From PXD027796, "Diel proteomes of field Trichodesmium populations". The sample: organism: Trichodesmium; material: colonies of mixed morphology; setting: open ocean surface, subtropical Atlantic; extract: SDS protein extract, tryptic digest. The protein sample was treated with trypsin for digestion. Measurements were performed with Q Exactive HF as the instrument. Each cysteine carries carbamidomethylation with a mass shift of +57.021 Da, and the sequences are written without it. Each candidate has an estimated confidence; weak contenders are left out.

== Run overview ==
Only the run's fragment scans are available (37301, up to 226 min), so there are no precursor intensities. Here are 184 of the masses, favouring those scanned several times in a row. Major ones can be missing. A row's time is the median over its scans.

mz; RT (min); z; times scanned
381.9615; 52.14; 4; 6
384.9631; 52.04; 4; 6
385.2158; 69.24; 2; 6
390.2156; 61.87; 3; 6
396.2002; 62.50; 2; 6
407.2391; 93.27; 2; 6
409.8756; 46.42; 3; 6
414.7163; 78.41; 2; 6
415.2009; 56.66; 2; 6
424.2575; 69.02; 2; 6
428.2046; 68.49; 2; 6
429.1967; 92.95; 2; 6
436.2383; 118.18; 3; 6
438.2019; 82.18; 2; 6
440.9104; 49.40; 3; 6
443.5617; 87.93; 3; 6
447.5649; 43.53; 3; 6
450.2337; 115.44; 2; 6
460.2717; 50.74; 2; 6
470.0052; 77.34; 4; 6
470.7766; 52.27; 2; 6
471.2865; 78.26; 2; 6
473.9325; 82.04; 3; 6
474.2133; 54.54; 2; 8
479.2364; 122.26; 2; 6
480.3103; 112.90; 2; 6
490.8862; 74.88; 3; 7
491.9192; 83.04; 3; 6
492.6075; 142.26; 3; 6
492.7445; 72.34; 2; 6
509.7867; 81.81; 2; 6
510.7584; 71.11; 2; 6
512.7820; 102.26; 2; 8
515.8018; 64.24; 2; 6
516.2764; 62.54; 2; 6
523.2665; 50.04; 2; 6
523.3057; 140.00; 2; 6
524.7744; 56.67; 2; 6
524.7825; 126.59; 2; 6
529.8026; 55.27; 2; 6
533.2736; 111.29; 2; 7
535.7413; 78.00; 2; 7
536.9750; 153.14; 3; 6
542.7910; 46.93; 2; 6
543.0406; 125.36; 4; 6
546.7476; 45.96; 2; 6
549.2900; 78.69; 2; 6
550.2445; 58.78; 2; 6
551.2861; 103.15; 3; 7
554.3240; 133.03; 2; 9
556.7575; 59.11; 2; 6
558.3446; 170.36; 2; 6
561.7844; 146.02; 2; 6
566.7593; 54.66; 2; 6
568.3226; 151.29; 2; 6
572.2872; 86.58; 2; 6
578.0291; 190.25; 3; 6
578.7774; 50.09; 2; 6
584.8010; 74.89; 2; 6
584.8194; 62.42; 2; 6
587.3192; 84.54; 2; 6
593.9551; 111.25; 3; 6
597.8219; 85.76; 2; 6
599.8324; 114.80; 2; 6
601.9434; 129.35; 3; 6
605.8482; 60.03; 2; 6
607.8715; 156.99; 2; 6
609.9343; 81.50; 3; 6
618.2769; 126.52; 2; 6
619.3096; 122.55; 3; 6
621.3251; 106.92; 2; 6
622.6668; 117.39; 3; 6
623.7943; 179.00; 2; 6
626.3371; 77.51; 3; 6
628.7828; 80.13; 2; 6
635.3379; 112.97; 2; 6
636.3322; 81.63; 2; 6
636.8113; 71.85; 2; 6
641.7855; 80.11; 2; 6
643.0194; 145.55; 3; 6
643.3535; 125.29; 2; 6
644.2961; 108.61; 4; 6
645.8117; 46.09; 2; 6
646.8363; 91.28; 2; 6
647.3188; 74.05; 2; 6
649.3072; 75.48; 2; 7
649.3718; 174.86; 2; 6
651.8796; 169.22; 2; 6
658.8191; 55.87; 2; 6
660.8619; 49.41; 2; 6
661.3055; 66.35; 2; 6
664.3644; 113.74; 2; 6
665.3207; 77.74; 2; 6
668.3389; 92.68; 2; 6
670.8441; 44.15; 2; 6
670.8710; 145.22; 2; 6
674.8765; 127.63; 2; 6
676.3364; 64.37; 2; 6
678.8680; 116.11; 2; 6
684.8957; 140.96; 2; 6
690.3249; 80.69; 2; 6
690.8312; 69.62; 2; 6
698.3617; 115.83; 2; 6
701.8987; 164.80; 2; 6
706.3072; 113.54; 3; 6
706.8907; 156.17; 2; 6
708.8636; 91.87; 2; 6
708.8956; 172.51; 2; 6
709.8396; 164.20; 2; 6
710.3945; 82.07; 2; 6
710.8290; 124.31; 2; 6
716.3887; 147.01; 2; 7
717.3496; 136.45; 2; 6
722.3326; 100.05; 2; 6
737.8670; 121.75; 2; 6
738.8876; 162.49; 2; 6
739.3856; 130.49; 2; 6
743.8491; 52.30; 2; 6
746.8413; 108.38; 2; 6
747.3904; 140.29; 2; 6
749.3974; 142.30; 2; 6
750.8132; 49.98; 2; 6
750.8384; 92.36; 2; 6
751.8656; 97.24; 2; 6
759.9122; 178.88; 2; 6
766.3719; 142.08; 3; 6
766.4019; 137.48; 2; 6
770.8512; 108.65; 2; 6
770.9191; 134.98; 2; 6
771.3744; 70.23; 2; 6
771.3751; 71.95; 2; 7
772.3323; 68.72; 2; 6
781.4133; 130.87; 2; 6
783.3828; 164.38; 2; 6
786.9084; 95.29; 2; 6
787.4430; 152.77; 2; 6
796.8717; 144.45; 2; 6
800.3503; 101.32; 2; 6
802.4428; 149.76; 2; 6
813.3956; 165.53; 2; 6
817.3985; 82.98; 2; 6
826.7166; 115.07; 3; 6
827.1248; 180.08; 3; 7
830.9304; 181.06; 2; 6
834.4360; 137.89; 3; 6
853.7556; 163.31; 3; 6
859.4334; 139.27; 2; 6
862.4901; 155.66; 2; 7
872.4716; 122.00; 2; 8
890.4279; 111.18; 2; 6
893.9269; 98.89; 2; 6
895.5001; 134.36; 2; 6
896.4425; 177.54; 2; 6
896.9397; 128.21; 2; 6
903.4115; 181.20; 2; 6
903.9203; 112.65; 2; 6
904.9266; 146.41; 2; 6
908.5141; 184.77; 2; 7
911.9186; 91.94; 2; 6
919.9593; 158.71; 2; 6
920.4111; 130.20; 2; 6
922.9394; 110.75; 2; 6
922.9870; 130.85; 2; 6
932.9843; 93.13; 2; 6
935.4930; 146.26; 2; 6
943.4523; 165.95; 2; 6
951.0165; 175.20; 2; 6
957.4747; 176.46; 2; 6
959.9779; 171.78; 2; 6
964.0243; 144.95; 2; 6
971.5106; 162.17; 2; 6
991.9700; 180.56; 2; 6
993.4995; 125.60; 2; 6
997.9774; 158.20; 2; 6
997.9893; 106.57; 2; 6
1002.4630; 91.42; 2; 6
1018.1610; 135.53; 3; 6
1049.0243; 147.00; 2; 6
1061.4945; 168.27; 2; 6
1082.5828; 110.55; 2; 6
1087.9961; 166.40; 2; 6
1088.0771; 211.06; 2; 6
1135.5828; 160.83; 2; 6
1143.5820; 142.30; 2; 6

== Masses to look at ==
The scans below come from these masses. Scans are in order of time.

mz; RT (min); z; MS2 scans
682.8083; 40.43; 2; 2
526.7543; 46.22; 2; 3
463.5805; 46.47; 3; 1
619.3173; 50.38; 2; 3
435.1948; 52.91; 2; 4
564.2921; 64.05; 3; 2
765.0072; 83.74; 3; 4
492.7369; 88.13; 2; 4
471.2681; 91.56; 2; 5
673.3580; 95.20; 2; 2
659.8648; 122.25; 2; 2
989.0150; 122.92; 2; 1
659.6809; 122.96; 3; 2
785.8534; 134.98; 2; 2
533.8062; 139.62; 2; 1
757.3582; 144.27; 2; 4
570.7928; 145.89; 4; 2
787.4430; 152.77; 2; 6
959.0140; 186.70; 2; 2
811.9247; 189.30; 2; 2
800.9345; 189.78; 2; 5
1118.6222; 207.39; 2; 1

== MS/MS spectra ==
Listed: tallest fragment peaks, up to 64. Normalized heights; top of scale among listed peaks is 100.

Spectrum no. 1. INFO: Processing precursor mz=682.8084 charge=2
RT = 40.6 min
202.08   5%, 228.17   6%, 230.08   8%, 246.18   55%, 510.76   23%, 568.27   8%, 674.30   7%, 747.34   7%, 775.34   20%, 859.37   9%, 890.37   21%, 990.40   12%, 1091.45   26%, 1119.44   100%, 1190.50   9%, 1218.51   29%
Peak assignments: no assignments
Candidate peptides: no reliable match

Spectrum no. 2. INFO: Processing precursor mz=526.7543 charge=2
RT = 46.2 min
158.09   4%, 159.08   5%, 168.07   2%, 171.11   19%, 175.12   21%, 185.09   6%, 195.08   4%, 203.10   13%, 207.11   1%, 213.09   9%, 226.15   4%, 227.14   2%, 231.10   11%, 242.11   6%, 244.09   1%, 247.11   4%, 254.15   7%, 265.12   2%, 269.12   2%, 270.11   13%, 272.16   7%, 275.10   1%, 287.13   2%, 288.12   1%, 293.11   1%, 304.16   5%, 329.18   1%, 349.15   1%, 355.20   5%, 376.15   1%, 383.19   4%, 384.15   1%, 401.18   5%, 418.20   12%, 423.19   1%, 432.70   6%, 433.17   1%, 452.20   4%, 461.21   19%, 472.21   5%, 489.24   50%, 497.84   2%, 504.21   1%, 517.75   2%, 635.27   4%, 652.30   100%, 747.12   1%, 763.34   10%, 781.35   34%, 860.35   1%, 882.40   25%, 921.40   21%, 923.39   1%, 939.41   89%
Peak assignments: {"175.12": "y1 +R", "304.16": "y2 +E", "418.20": "y3 +N", "489.24": "y4 +A", "652.30": "y5 +Y", "781.35": "y6 +E", "882.40": "y7 +T", "939.41": "y8 +G", "171.11": "b2 +IG", "272.16": "b3 +T", "158.09": "y1-NH3", "287.13": "y2-NH3", "401.18": "y3-NH3", "472.21": "y4-NH3", "635.27": "y5-NH3", "763.34": "y6-H2O", "432.70": "y7-H2O++", "921.40": "y8-H2O", "461.21": "y8-H2O++", "254.15": "b3-H2O", "383.19": "b4-H2O", "517.75": "precursor-H2O++", "159.08": "int(GT)", "203.10": "int(TE-CO)", "213.09": "int(TE-H2O)", "231.10": "int(TE)", "244.09": "int(NE)", "265.12": "int(EY-CO)", "270.11": "int(GTE-H2O)", "275.10": "int(EY-H2O)", "288.12": "int(GTE)", "293.11": "int(EY)", "349.15": "int(YAN)"}
Candidate peptides:
- IGTEYANER - almost certain, 99%

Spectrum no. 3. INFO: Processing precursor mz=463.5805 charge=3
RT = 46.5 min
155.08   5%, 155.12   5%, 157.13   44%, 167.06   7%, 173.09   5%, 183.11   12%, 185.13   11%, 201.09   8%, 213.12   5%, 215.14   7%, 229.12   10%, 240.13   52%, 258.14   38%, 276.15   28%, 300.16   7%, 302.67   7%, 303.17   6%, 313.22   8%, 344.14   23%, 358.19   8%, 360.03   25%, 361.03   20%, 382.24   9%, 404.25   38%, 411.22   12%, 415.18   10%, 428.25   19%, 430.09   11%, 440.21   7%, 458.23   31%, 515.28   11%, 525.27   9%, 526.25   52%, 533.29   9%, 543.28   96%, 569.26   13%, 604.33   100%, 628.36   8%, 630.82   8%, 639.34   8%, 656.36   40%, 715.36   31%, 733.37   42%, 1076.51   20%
Peak assignments: {"276.15": "y2 +EK", "404.25": "y3 +K", "533.29": "y4 +E", "604.33": "y5 +A", "302.67": "y5++", "733.37": "y6 +E", "630.82": "y11++", "428.25": "b4", "543.28": "b5 +N[+0.9840]", "656.36": "b6 +L", "258.14": "y2-H2O", "515.28": "y4-H2O", "715.36": "y6-H2O", "358.19": "y6-H2O++", "183.11": "b2-NH3", "411.22": "b4-NH3", "525.27": "b5-H2O", "526.25": "b5-NH3", "639.34": "b6-NH3", "628.36": "a6", "173.09": "int(EA-CO)", "201.09": "int(EA)", "229.12": "int(VE)", "300.16": "int(AVE)", "344.14": "int(VEN[+0.9840])", "415.18": "int(AVEN[+0.9840])", "458.23": "int(EAEK)"}
Candidate peptides:
- KAVEN[+0.9840]LEAEKEK - almost certain, 98%

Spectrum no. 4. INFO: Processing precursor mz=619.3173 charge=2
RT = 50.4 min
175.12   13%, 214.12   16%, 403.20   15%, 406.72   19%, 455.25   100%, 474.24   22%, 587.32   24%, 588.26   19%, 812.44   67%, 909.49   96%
Peak assignments: {"175.12": "y1 +R", "403.20": "y3 +NN", "474.24": "y4 +A", "587.32": "y5 +L", "812.44": "y7 +PQ", "406.72": "y7++", "909.49": "y8 +P", "455.25": "y8++", "214.12": "b2 +VN"}
Candidate peptides:
- VNDPPQLANNR - almost certain, 99%

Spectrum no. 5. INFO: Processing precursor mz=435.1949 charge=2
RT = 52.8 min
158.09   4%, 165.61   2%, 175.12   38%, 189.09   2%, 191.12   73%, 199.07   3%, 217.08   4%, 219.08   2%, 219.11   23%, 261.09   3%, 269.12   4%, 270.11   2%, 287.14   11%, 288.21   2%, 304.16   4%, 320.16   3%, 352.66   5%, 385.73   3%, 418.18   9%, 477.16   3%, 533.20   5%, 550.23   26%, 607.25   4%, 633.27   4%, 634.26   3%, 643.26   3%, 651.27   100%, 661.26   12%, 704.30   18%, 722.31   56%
Peak assignments: {"175.12": "y1 +R", "304.16": "y2 +E", "550.23": "y4 +DM", "651.27": "y5 +T", "722.31": "y6 +A", "219.11": "b2 +FA", "158.09": "y1-NH3", "287.14": "y2-NH3", "418.18": "y3-NH3", "533.20": "y4-NH3", "633.27": "y5-H2O", "704.30": "y6-H2O", "352.66": "y6-H2O++", "191.12": "a2", "189.09": "int(TD-CO)", "199.07": "int(TD-H2O)", "217.08": "int(TD)", "261.09": "int(ME)", "477.16": "int(TDME)"}
Candidate peptides:
- FATDMER - almost certain, 99%

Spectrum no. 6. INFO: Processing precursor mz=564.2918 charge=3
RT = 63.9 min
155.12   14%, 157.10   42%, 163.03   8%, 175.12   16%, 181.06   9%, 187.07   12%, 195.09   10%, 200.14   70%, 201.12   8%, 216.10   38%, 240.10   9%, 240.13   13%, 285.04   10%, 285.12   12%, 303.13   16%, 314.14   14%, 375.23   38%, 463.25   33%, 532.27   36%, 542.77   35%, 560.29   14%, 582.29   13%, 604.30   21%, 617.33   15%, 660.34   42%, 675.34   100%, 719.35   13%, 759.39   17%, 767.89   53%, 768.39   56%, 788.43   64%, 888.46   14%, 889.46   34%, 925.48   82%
Peak assignments: {"175.12": "y1 +R", "375.23": "y3 +TV", "604.30": "y5 +ND", "675.34": "y6 +A", "788.43": "y7 +I", "925.48": "y8 +H", "463.25": "y8++", "560.29": "y10++ +GH", "660.34": "y12++ +SL", "767.89": "y14++ +SQ", "157.10": "b2 +GV", "195.09": "int(GH)", "201.12": "int(SL)", "216.10": "int(SQ)", "285.12": "int(SQS-H2O)", "303.13": "int(SQS)", "768.39": "y14++ isotope"}
Candidate peptides:
- GVSQSLGHHIANDTVR - almost certain, 99%

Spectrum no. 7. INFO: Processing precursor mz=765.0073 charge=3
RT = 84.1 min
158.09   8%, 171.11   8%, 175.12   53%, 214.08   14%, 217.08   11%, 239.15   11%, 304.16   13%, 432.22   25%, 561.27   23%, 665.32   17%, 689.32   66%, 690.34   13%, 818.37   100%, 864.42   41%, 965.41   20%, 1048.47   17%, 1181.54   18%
Peak assignments: {"175.12": "y1 +R", "304.16": "y2 +E", "432.22": "y3 +Q", "561.27": "y4 +E", "689.32": "y5 +Q", "818.37": "y6 +E", "965.41": "y7 +M[+15.9949]", "171.11": "b2 +IG", "665.32": "b6", "864.42": "b9 +GAA", "1181.54": "b12 +TTD", "158.09": "y1-NH3", "1048.47": "y8-CH4SO", "217.08": "int(TD)"}
Candidate peptides:
- IGEVHEGAATTDFM[+15.9949]EQEQER - almost certain, 99%

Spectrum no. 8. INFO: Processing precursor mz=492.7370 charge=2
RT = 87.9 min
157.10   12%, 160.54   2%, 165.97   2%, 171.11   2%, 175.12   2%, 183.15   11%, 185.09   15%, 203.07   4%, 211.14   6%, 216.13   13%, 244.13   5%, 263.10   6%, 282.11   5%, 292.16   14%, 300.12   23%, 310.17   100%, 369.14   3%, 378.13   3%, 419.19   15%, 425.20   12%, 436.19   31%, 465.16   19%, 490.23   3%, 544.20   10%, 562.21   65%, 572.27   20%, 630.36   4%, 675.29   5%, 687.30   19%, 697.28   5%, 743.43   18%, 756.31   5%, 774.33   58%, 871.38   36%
Peak assignments: {"310.17": "y2 +YK", "425.20": "y3 +D", "572.27": "y4 +F", "687.30": "y5 +D", "774.33": "y6 +S", "871.38": "y7 +P", "436.19": "y7++", "211.14": "b2 +IP", "675.29": "b6", "292.16": "y2-H2O", "183.15": "a2", "157.10": "int(PS-CO)", "185.09": "int(PS)", "203.07": "int(SD)", "263.10": "int(DF)", "282.11": "int(PSD-H2O)", "300.12": "int(PSD)", "378.13": "int(DFD)", "465.16": "int(SDFD)", "562.21": "int(PSDFD)"}
Candidate peptides:
- IPSDFDYK - almost certain, 99%

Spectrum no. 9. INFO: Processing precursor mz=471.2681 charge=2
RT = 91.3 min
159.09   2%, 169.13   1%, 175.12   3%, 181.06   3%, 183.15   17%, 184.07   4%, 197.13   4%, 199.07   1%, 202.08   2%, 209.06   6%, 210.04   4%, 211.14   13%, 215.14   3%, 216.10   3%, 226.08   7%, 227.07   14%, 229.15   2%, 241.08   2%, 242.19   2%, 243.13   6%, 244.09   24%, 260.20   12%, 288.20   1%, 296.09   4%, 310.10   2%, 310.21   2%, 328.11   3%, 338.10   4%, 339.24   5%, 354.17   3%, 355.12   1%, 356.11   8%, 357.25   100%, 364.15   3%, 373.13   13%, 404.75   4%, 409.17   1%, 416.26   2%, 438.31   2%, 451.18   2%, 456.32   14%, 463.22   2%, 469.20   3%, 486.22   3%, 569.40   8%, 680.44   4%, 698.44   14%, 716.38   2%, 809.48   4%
Peak assignments: {"260.20": "y2 +LK", "357.25": "y3 +P", "456.32": "y4 +V", "569.40": "y5 +L", "698.44": "y6 +E", "244.09": "b2 +QD", "373.13": "b3 +E", "486.22": "b4 +L", "242.19": "y2-H2O", "339.24": "y3-H2O", "438.31": "y4-H2O", "680.44": "y6-H2O", "226.08": "b2-H2O", "227.07": "b2-NH3", "355.12": "b3-H2O", "356.11": "b3-NH3", "469.20": "b4-NH3", "216.10": "a2", "169.13": "int(VP-CO)", "183.15": "int(PL-CO)", "197.13": "int(VP)", "211.14": "int(PL)", "215.14": "int(EL-CO)", "243.13": "int(EL)", "310.21": "int(LVP)"}
Candidate peptides:
- QDELVPLK - almost certain, 99%

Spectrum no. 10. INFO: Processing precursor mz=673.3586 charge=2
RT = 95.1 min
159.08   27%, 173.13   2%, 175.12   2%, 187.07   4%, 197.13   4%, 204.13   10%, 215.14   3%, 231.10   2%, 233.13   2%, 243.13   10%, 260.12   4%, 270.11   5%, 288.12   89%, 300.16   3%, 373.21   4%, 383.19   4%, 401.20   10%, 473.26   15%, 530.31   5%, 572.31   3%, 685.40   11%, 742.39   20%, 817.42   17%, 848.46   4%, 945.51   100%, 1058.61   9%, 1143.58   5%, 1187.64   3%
Peak assignments: {"204.13": "y2 +GK", "572.31": "y5 +RPD", "685.40": "y6 +L", "848.46": "y7 +Y", "945.51": "y8 +P", "473.26": "y8++", "1187.64": "y10 +Q[+0.9840]L", "159.08": "b2 +TG", "288.12": "b3 +Q[+0.9840]", "401.20": "b4 +L", "270.11": "b3-H2O", "383.19": "b4-H2O", "260.12": "a3", "373.21": "a4", "187.07": "int(GQ[+0.9840])", "215.14": "int(Q[+0.9840]L-CO)", "243.13": "int(Q[+0.9840]L)", "300.16": "int(GQ[+0.9840]L)", "530.31": "int(PYLR)", "742.39": "int(PYLRPD)"}
Candidate peptides:
- TGQ[+0.9840]LPYLRPDGK - almost certain, 99%

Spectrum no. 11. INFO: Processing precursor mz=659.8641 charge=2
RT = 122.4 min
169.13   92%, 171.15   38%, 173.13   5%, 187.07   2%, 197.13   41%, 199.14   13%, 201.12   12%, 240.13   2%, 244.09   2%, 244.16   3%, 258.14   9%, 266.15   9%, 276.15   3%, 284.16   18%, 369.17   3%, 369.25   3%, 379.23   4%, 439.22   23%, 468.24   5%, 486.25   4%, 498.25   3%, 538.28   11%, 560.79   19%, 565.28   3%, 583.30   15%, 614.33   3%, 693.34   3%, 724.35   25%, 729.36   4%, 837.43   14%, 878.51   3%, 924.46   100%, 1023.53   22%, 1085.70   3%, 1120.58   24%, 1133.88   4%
Peak assignments: {"276.15": "y2 +EK", "439.22": "y3 +Y", "538.28": "y4 +V", "724.35": "y6 +GE", "837.43": "y7 +L", "924.46": "y8 +S", "1023.53": "y9 +V", "1120.58": "y10 +P", "560.79": "y10++", "199.14": "b2 +VV", "258.14": "y2-H2O", "171.15": "a2", "169.13": "int(VP-CO)", "173.13": "int(SL-CO)", "187.07": "int(GE)", "197.13": "int(VP)", "201.12": "int(SL)", "266.15": "int(PVS-H2O)", "284.16": "int(PVS)", "583.30": "int(PVSLGE)"}
Candidate peptides:
- VVPVSLGEVYEK - almost certain, 99%

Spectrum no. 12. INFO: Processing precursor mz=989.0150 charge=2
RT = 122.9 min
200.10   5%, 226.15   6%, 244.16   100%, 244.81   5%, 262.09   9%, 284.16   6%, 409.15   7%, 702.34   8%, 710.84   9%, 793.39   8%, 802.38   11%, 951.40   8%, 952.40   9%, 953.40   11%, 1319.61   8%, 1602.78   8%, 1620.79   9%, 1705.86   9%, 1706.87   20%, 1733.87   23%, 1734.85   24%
Peak assignments: {"244.16": "y2 +PK", "200.10": "b2 +QA", "1319.61": "b11", "710.84": "b12++ +T", "1620.79": "b14 +VT", "1733.87": "b15 +I", "226.15": "y2-H2O", "1602.78": "b14-H2O", "802.38": "b14-NH3++", "1705.86": "a15"}
Candidate peptides:
- QALYEND[+14.0157]RDSITVTIPK - less likely, 10%
- QALYENDRD[+14.0157]SITVTIPK - less likely, 10%
- QALYE[+14.0157]NDRDSITVTIPK - less likely, 5%
- QALYENDR[+14.0157]DSITVTIPK - less likely, 5%
- other - more likely than not, 70%
Positional isomers that this scan does not fully resolve.

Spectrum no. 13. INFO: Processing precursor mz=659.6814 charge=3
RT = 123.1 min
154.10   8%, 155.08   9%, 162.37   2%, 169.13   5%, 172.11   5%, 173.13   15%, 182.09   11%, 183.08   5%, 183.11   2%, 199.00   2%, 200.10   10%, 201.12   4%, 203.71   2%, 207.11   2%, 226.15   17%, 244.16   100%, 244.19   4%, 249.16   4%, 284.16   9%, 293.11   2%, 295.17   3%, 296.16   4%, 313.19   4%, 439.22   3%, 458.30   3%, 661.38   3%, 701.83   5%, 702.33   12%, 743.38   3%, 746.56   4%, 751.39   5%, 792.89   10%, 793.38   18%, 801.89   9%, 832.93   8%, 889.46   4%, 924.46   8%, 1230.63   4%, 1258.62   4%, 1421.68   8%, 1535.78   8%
Peak assignments: {"244.16": "y2 +PK", "458.30": "y4 +TI", "751.39": "y13++", "832.93": "y14++ +Y", "889.46": "y15++ +L", "200.10": "b2 +QA", "313.19": "b3 +L", "226.15": "y2-H2O", "182.09": "b2-H2O", "183.08": "b2-NH3", "295.17": "b3-H2O", "296.16": "b3-NH3", "701.83": "b12-H2O++", "702.33": "b12-NH3++", "801.89": "b14-H2O++", "172.11": "a2", "173.13": "int(SI-CO)", "183.11": "int(SI-H2O)", "201.12": "int(SI)", "293.11": "int(YE)"}
Candidate peptides:
- QALYEND[+14.0157]RDSITVTIPK - less likely, 10%
- QALYENDRD[+14.0157]SITVTIPK - less likely, 10%
- QALYE[+14.0157]NDRDSITVTIPK - less likely, 10%
- QALYENDR[+14.0157]DSITVTIPK - less likely, 5%
- other - more likely than not, 65%
Positional isomers that this scan does not fully resolve.

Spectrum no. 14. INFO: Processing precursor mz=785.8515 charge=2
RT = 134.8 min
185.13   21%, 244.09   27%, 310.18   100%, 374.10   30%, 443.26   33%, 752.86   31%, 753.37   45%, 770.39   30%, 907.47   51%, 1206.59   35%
Peak assignments: {"310.18": "y2 +YK", "770.39": "y6", "907.47": "y7 +H", "244.09": "b2 +QD", "374.10": "b3-NH3"}
Candidate peptides:
- QDM[+15.9949]SWHLEAFYK - about even, 45%
- QDM[+15.9949]SWHIEAFYK - about even, 45%
- other - less likely, 10%
Mass alone cannot separate the I and L versions.

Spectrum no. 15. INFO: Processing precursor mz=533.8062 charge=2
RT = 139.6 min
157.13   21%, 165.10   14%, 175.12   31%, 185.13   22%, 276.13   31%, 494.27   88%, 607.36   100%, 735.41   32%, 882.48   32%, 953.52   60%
Peak assignments: {"175.12": "y1 +R", "494.27": "y4 +GYV", "607.36": "y5 +L", "735.41": "y6 +Q", "882.48": "y7 +F", "953.52": "y8 +A", "185.13": "b2 +IA", "157.13": "a2", "276.13": "int(FQ)"}
Candidate peptides:
- IAFQLGYVR - almost certain, 99%

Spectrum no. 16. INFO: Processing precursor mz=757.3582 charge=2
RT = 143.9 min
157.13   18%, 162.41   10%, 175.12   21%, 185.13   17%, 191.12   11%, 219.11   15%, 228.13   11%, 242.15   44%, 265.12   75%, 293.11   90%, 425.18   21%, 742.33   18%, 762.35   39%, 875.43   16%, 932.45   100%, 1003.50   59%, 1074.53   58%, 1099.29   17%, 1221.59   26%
Peak assignments: {"175.12": "y1 +R", "762.35": "y6", "875.43": "y7 +L", "932.45": "y8 +G", "1003.50": "y9 +A", "1074.53": "y10 +A", "1221.59": "y11 +F", "293.11": "b2 +YE", "265.12": "a2", "191.12": "int(FA-CO)", "219.11": "int(FA)", "228.13": "int(LN)", "242.15": "int(AGL)"}
Candidate peptides:
- YEFAAGLNACLER - almost certain, 99%

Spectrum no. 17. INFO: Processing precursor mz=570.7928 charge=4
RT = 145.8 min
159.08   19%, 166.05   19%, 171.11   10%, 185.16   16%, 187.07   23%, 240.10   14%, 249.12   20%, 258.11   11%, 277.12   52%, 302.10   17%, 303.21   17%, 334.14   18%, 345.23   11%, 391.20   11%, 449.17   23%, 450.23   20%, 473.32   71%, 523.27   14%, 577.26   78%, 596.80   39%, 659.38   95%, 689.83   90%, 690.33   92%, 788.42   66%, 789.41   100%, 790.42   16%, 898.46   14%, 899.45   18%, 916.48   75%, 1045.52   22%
Peak assignments: {"473.32": "y4", "659.38": "y6 +GE", "788.42": "y7 +E", "916.48": "y8 +Q", "1045.52": "y9 +E", "523.27": "y9++", "596.80": "y10++ +F", "689.83": "y12++ +GE", "789.41": "b7", "898.46": "y8-H2O", "899.45": "y8-NH3", "450.23": "y8-NH3++", "185.16": "a2", "159.08": "int(EG-CO)", "171.11": "int(IG)", "187.07": "int(EG)", "249.12": "int(EF-CO)", "277.12": "int(EF)", "449.17": "int(DEGF)", "690.33": "y12++ isotope"}
Candidate peptides:
- VLKDEGFIGEFEQEGEGIK[+27.9949]K - less likely, 35%
- other - more likely than not, 65%

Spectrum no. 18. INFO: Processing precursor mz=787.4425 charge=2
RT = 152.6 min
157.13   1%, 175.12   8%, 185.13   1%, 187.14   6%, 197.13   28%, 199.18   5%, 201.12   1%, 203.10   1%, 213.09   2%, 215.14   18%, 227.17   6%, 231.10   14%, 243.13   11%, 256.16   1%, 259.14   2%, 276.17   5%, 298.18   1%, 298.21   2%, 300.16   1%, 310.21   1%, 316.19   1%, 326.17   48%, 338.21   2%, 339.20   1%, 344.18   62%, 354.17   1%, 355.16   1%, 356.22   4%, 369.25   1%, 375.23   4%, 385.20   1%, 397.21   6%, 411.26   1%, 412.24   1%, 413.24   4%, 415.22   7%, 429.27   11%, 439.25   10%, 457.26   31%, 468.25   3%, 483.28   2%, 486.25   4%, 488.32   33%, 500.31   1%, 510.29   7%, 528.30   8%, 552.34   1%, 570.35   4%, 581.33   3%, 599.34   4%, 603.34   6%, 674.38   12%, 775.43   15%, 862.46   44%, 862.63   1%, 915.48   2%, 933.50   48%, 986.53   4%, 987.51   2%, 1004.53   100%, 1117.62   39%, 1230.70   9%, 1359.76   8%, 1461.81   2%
Peak assignments: {"175.12": "y1 +R", "276.17": "y2 +T", "375.23": "y3 +V", "488.32": "y4 +L", "603.34": "y5 +D", "862.46": "y8 +ATS", "933.50": "y9 +A", "1004.53": "y10 +A", "1117.62": "y11 +I", "1230.70": "y12 +L", "1359.76": "y13 +E", "215.14": "b2 +IT", "344.18": "b3 +E", "457.26": "b4 +L", "570.35": "b5 +I", "259.14": "y2-NH3", "915.48": "y9-H2O", "986.53": "y10-H2O", "987.51": "y10-NH3", "197.13": "b2-H2O", "326.17": "b3-H2O", "439.25": "b4-H2O", "552.34": "b5-H2O", "187.14": "a2", "316.19": "a3", "429.27": "a4", "157.13": "int(IA-CO)", "185.13": "int(IA)", "199.18": "int(LI-CO)", "201.12": "int(VT)", "203.10": "int(TE-CO)", "213.09": "int(TE-H2O)", "227.17": "int(LI)", "231.10": "int(TE)", "243.13": "int(EL)", "256.16": "int(IAA)", "298.21": "int(LIA)", "338.21": "int(ELI-H2O)", "356.22": "int(ELI)", "369.25": "int(LIAA)", "415.22": "int(SDLV)"}
Candidate peptides:
- ITELIAAATSDLVTR - almost certain, 99%

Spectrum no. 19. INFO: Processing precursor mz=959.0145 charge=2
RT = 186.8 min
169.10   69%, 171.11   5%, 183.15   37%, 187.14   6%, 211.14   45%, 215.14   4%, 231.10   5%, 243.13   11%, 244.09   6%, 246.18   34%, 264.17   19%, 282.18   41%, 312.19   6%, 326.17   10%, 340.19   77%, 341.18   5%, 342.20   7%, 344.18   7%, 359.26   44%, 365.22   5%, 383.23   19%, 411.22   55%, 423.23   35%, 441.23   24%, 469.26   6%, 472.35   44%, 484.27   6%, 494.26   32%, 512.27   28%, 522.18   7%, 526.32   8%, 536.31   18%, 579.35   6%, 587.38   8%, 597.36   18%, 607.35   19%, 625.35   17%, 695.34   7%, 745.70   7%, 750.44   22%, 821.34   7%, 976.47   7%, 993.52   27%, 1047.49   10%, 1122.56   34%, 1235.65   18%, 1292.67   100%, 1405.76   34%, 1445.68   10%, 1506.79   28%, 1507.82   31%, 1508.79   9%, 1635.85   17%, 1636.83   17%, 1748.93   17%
Peak assignments: {"246.18": "y2 +VK", "359.26": "y3 +L", "472.35": "y4 +I", "587.38": "y5 +D", "750.44": "y6 +Y", "993.52": "y8 +NE", "1122.56": "y9 +E", "1235.65": "y10 +L", "1292.67": "y11 +G", "1405.76": "y12 +L", "1635.85": "y14 +ET", "1748.93": "y15 +L", "169.10": "b2 +AP", "282.18": "b3 +L", "411.22": "b4 +E", "512.27": "b5 +T", "625.35": "b6 +L", "1445.68": "b13", "264.17": "b3-H2O", "494.26": "b5-H2O", "607.35": "b6-H2O", "383.23": "a4", "484.27": "a5", "597.36": "a6", "171.11": "int(LG)", "183.15": "int(PL-CO)", "187.14": "int(TL-CO)", "211.14": "int(PL)", "215.14": "int(TL)", "231.10": "int(ET)", "243.13": "int(LE)", "244.09": "int(EN)", "326.17": "int(LET-H2O)", "340.19": "int(PLE)", "342.20": "int(DIL)", "344.18": "int(LET)", "441.23": "int(PLET)", "522.18": "int(NEYD)"}
Candidate peptides:
- APLETLGLENEYDILVK - almost certain, 99%

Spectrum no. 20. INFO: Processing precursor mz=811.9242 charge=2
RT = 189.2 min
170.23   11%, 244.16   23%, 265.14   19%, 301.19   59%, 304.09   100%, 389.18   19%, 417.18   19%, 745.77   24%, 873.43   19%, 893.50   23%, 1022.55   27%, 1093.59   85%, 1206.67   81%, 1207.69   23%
Peak assignments: {"244.16": "y2 +PK", "301.19": "y3 +G", "1022.55": "y10", "1093.59": "y11 +A", "1206.67": "y12 +L", "304.09": "b3 +GMD", "417.18": "b4 +I", "389.18": "a4"}
Candidate peptides:
- GMDILAESVAVTLGPK with a sodium ion in place of a proton (+21.982 Da) (unlocalised) - about even, 40%
- other - about even, 60%

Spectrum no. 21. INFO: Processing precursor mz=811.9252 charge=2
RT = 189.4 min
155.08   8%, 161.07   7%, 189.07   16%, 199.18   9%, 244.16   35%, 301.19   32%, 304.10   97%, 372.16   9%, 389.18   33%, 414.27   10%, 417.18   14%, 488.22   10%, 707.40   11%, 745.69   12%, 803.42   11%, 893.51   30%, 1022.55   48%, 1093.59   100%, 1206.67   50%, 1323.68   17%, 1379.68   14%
Peak assignments: no assignments
Candidate peptides: unidentified

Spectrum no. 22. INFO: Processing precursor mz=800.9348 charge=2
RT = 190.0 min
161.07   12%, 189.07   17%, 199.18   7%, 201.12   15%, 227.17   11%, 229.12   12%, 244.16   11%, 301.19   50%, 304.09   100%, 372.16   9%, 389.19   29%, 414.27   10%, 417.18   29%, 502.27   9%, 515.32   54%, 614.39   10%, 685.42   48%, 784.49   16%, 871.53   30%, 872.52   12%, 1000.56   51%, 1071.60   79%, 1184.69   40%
Peak assignments: {"244.16": "y2 +PK", "301.19": "y3 +G", "414.27": "y4 +L", "515.32": "y5 +T", "614.39": "y6 +V", "685.42": "y7 +A", "784.49": "y8 +V", "871.53": "y9 +S", "1000.56": "y10 +E", "1071.60": "y11 +A", "1184.69": "y12 +L", "189.07": "b2 +GM", "304.09": "b3 +D", "417.18": "b4 +I", "161.07": "a2", "389.19": "a4", "199.18": "int(IL-CO)", "201.12": "int(VT)", "227.17": "int(IL)", "229.12": "int(DI)"}
Candidate peptides:
- GMDILAESVAVTLGPK - almost certain, 99%

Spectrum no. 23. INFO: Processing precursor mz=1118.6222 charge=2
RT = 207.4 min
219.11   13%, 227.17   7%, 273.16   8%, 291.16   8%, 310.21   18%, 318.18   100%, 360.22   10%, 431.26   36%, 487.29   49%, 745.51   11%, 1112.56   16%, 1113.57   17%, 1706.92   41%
Peak assignments: {"291.16": "y3 +SGK", "487.29": "y5 +PV", "1112.56": "y10", "1706.92": "y16", "219.11": "b2 +AF", "318.18": "b3 +V", "431.26": "b4 +L", "273.16": "y3-H2O", "310.21": "int(LVP)", "1113.57": "y10 isotope"}
Candidate peptides:
- AFVLVPLAEIAPNWIDPVSGK - highly likely, 90%

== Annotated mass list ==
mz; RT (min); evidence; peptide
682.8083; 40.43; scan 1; unlabelled
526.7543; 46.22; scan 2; IGTEYANER
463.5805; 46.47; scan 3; KAVEN[+0.9840]LEAEKEK
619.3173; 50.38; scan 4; VNDPPQLANNR
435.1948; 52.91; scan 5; FATDMER
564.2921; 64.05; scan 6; GVSQSLGHHIANDTVR
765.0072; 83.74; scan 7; IGEVHEGAATTDFM[+15.9949]EQEQER
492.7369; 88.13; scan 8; IPSDFDYK
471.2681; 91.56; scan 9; QDELVPLK
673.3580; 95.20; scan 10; TGQ[+0.9840]LPYLRPDGK
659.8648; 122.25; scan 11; VVPVSLGEVYEK
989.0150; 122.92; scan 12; QALYEND[+14.0157]RDSITVTIPK (only a guess)
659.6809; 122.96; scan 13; QALYEND[+14.0157]RDSITVTIPK (only a guess)
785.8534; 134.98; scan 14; QDM[+15.9949]SWHLEAFYK (I or L uncertain)
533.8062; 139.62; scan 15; IAFQLGYVR
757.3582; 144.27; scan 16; YEFAAGLNACLER
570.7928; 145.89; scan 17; VLKDEGFIGEFEQEGEGIK[+27.9949]K (only a guess)
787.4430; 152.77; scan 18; ITELIAAATSDLVTR
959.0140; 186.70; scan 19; APLETLGLENEYDILVK
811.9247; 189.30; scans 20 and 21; GMDILAESVAVTLGPK with a sodium ion in place of a proton (+21.982 Da); the site is not settled (only a guess)
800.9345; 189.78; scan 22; GMDILAESVAVTLGPK
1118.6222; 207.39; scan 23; AFVLVPLAEIAPNWIDPVSGK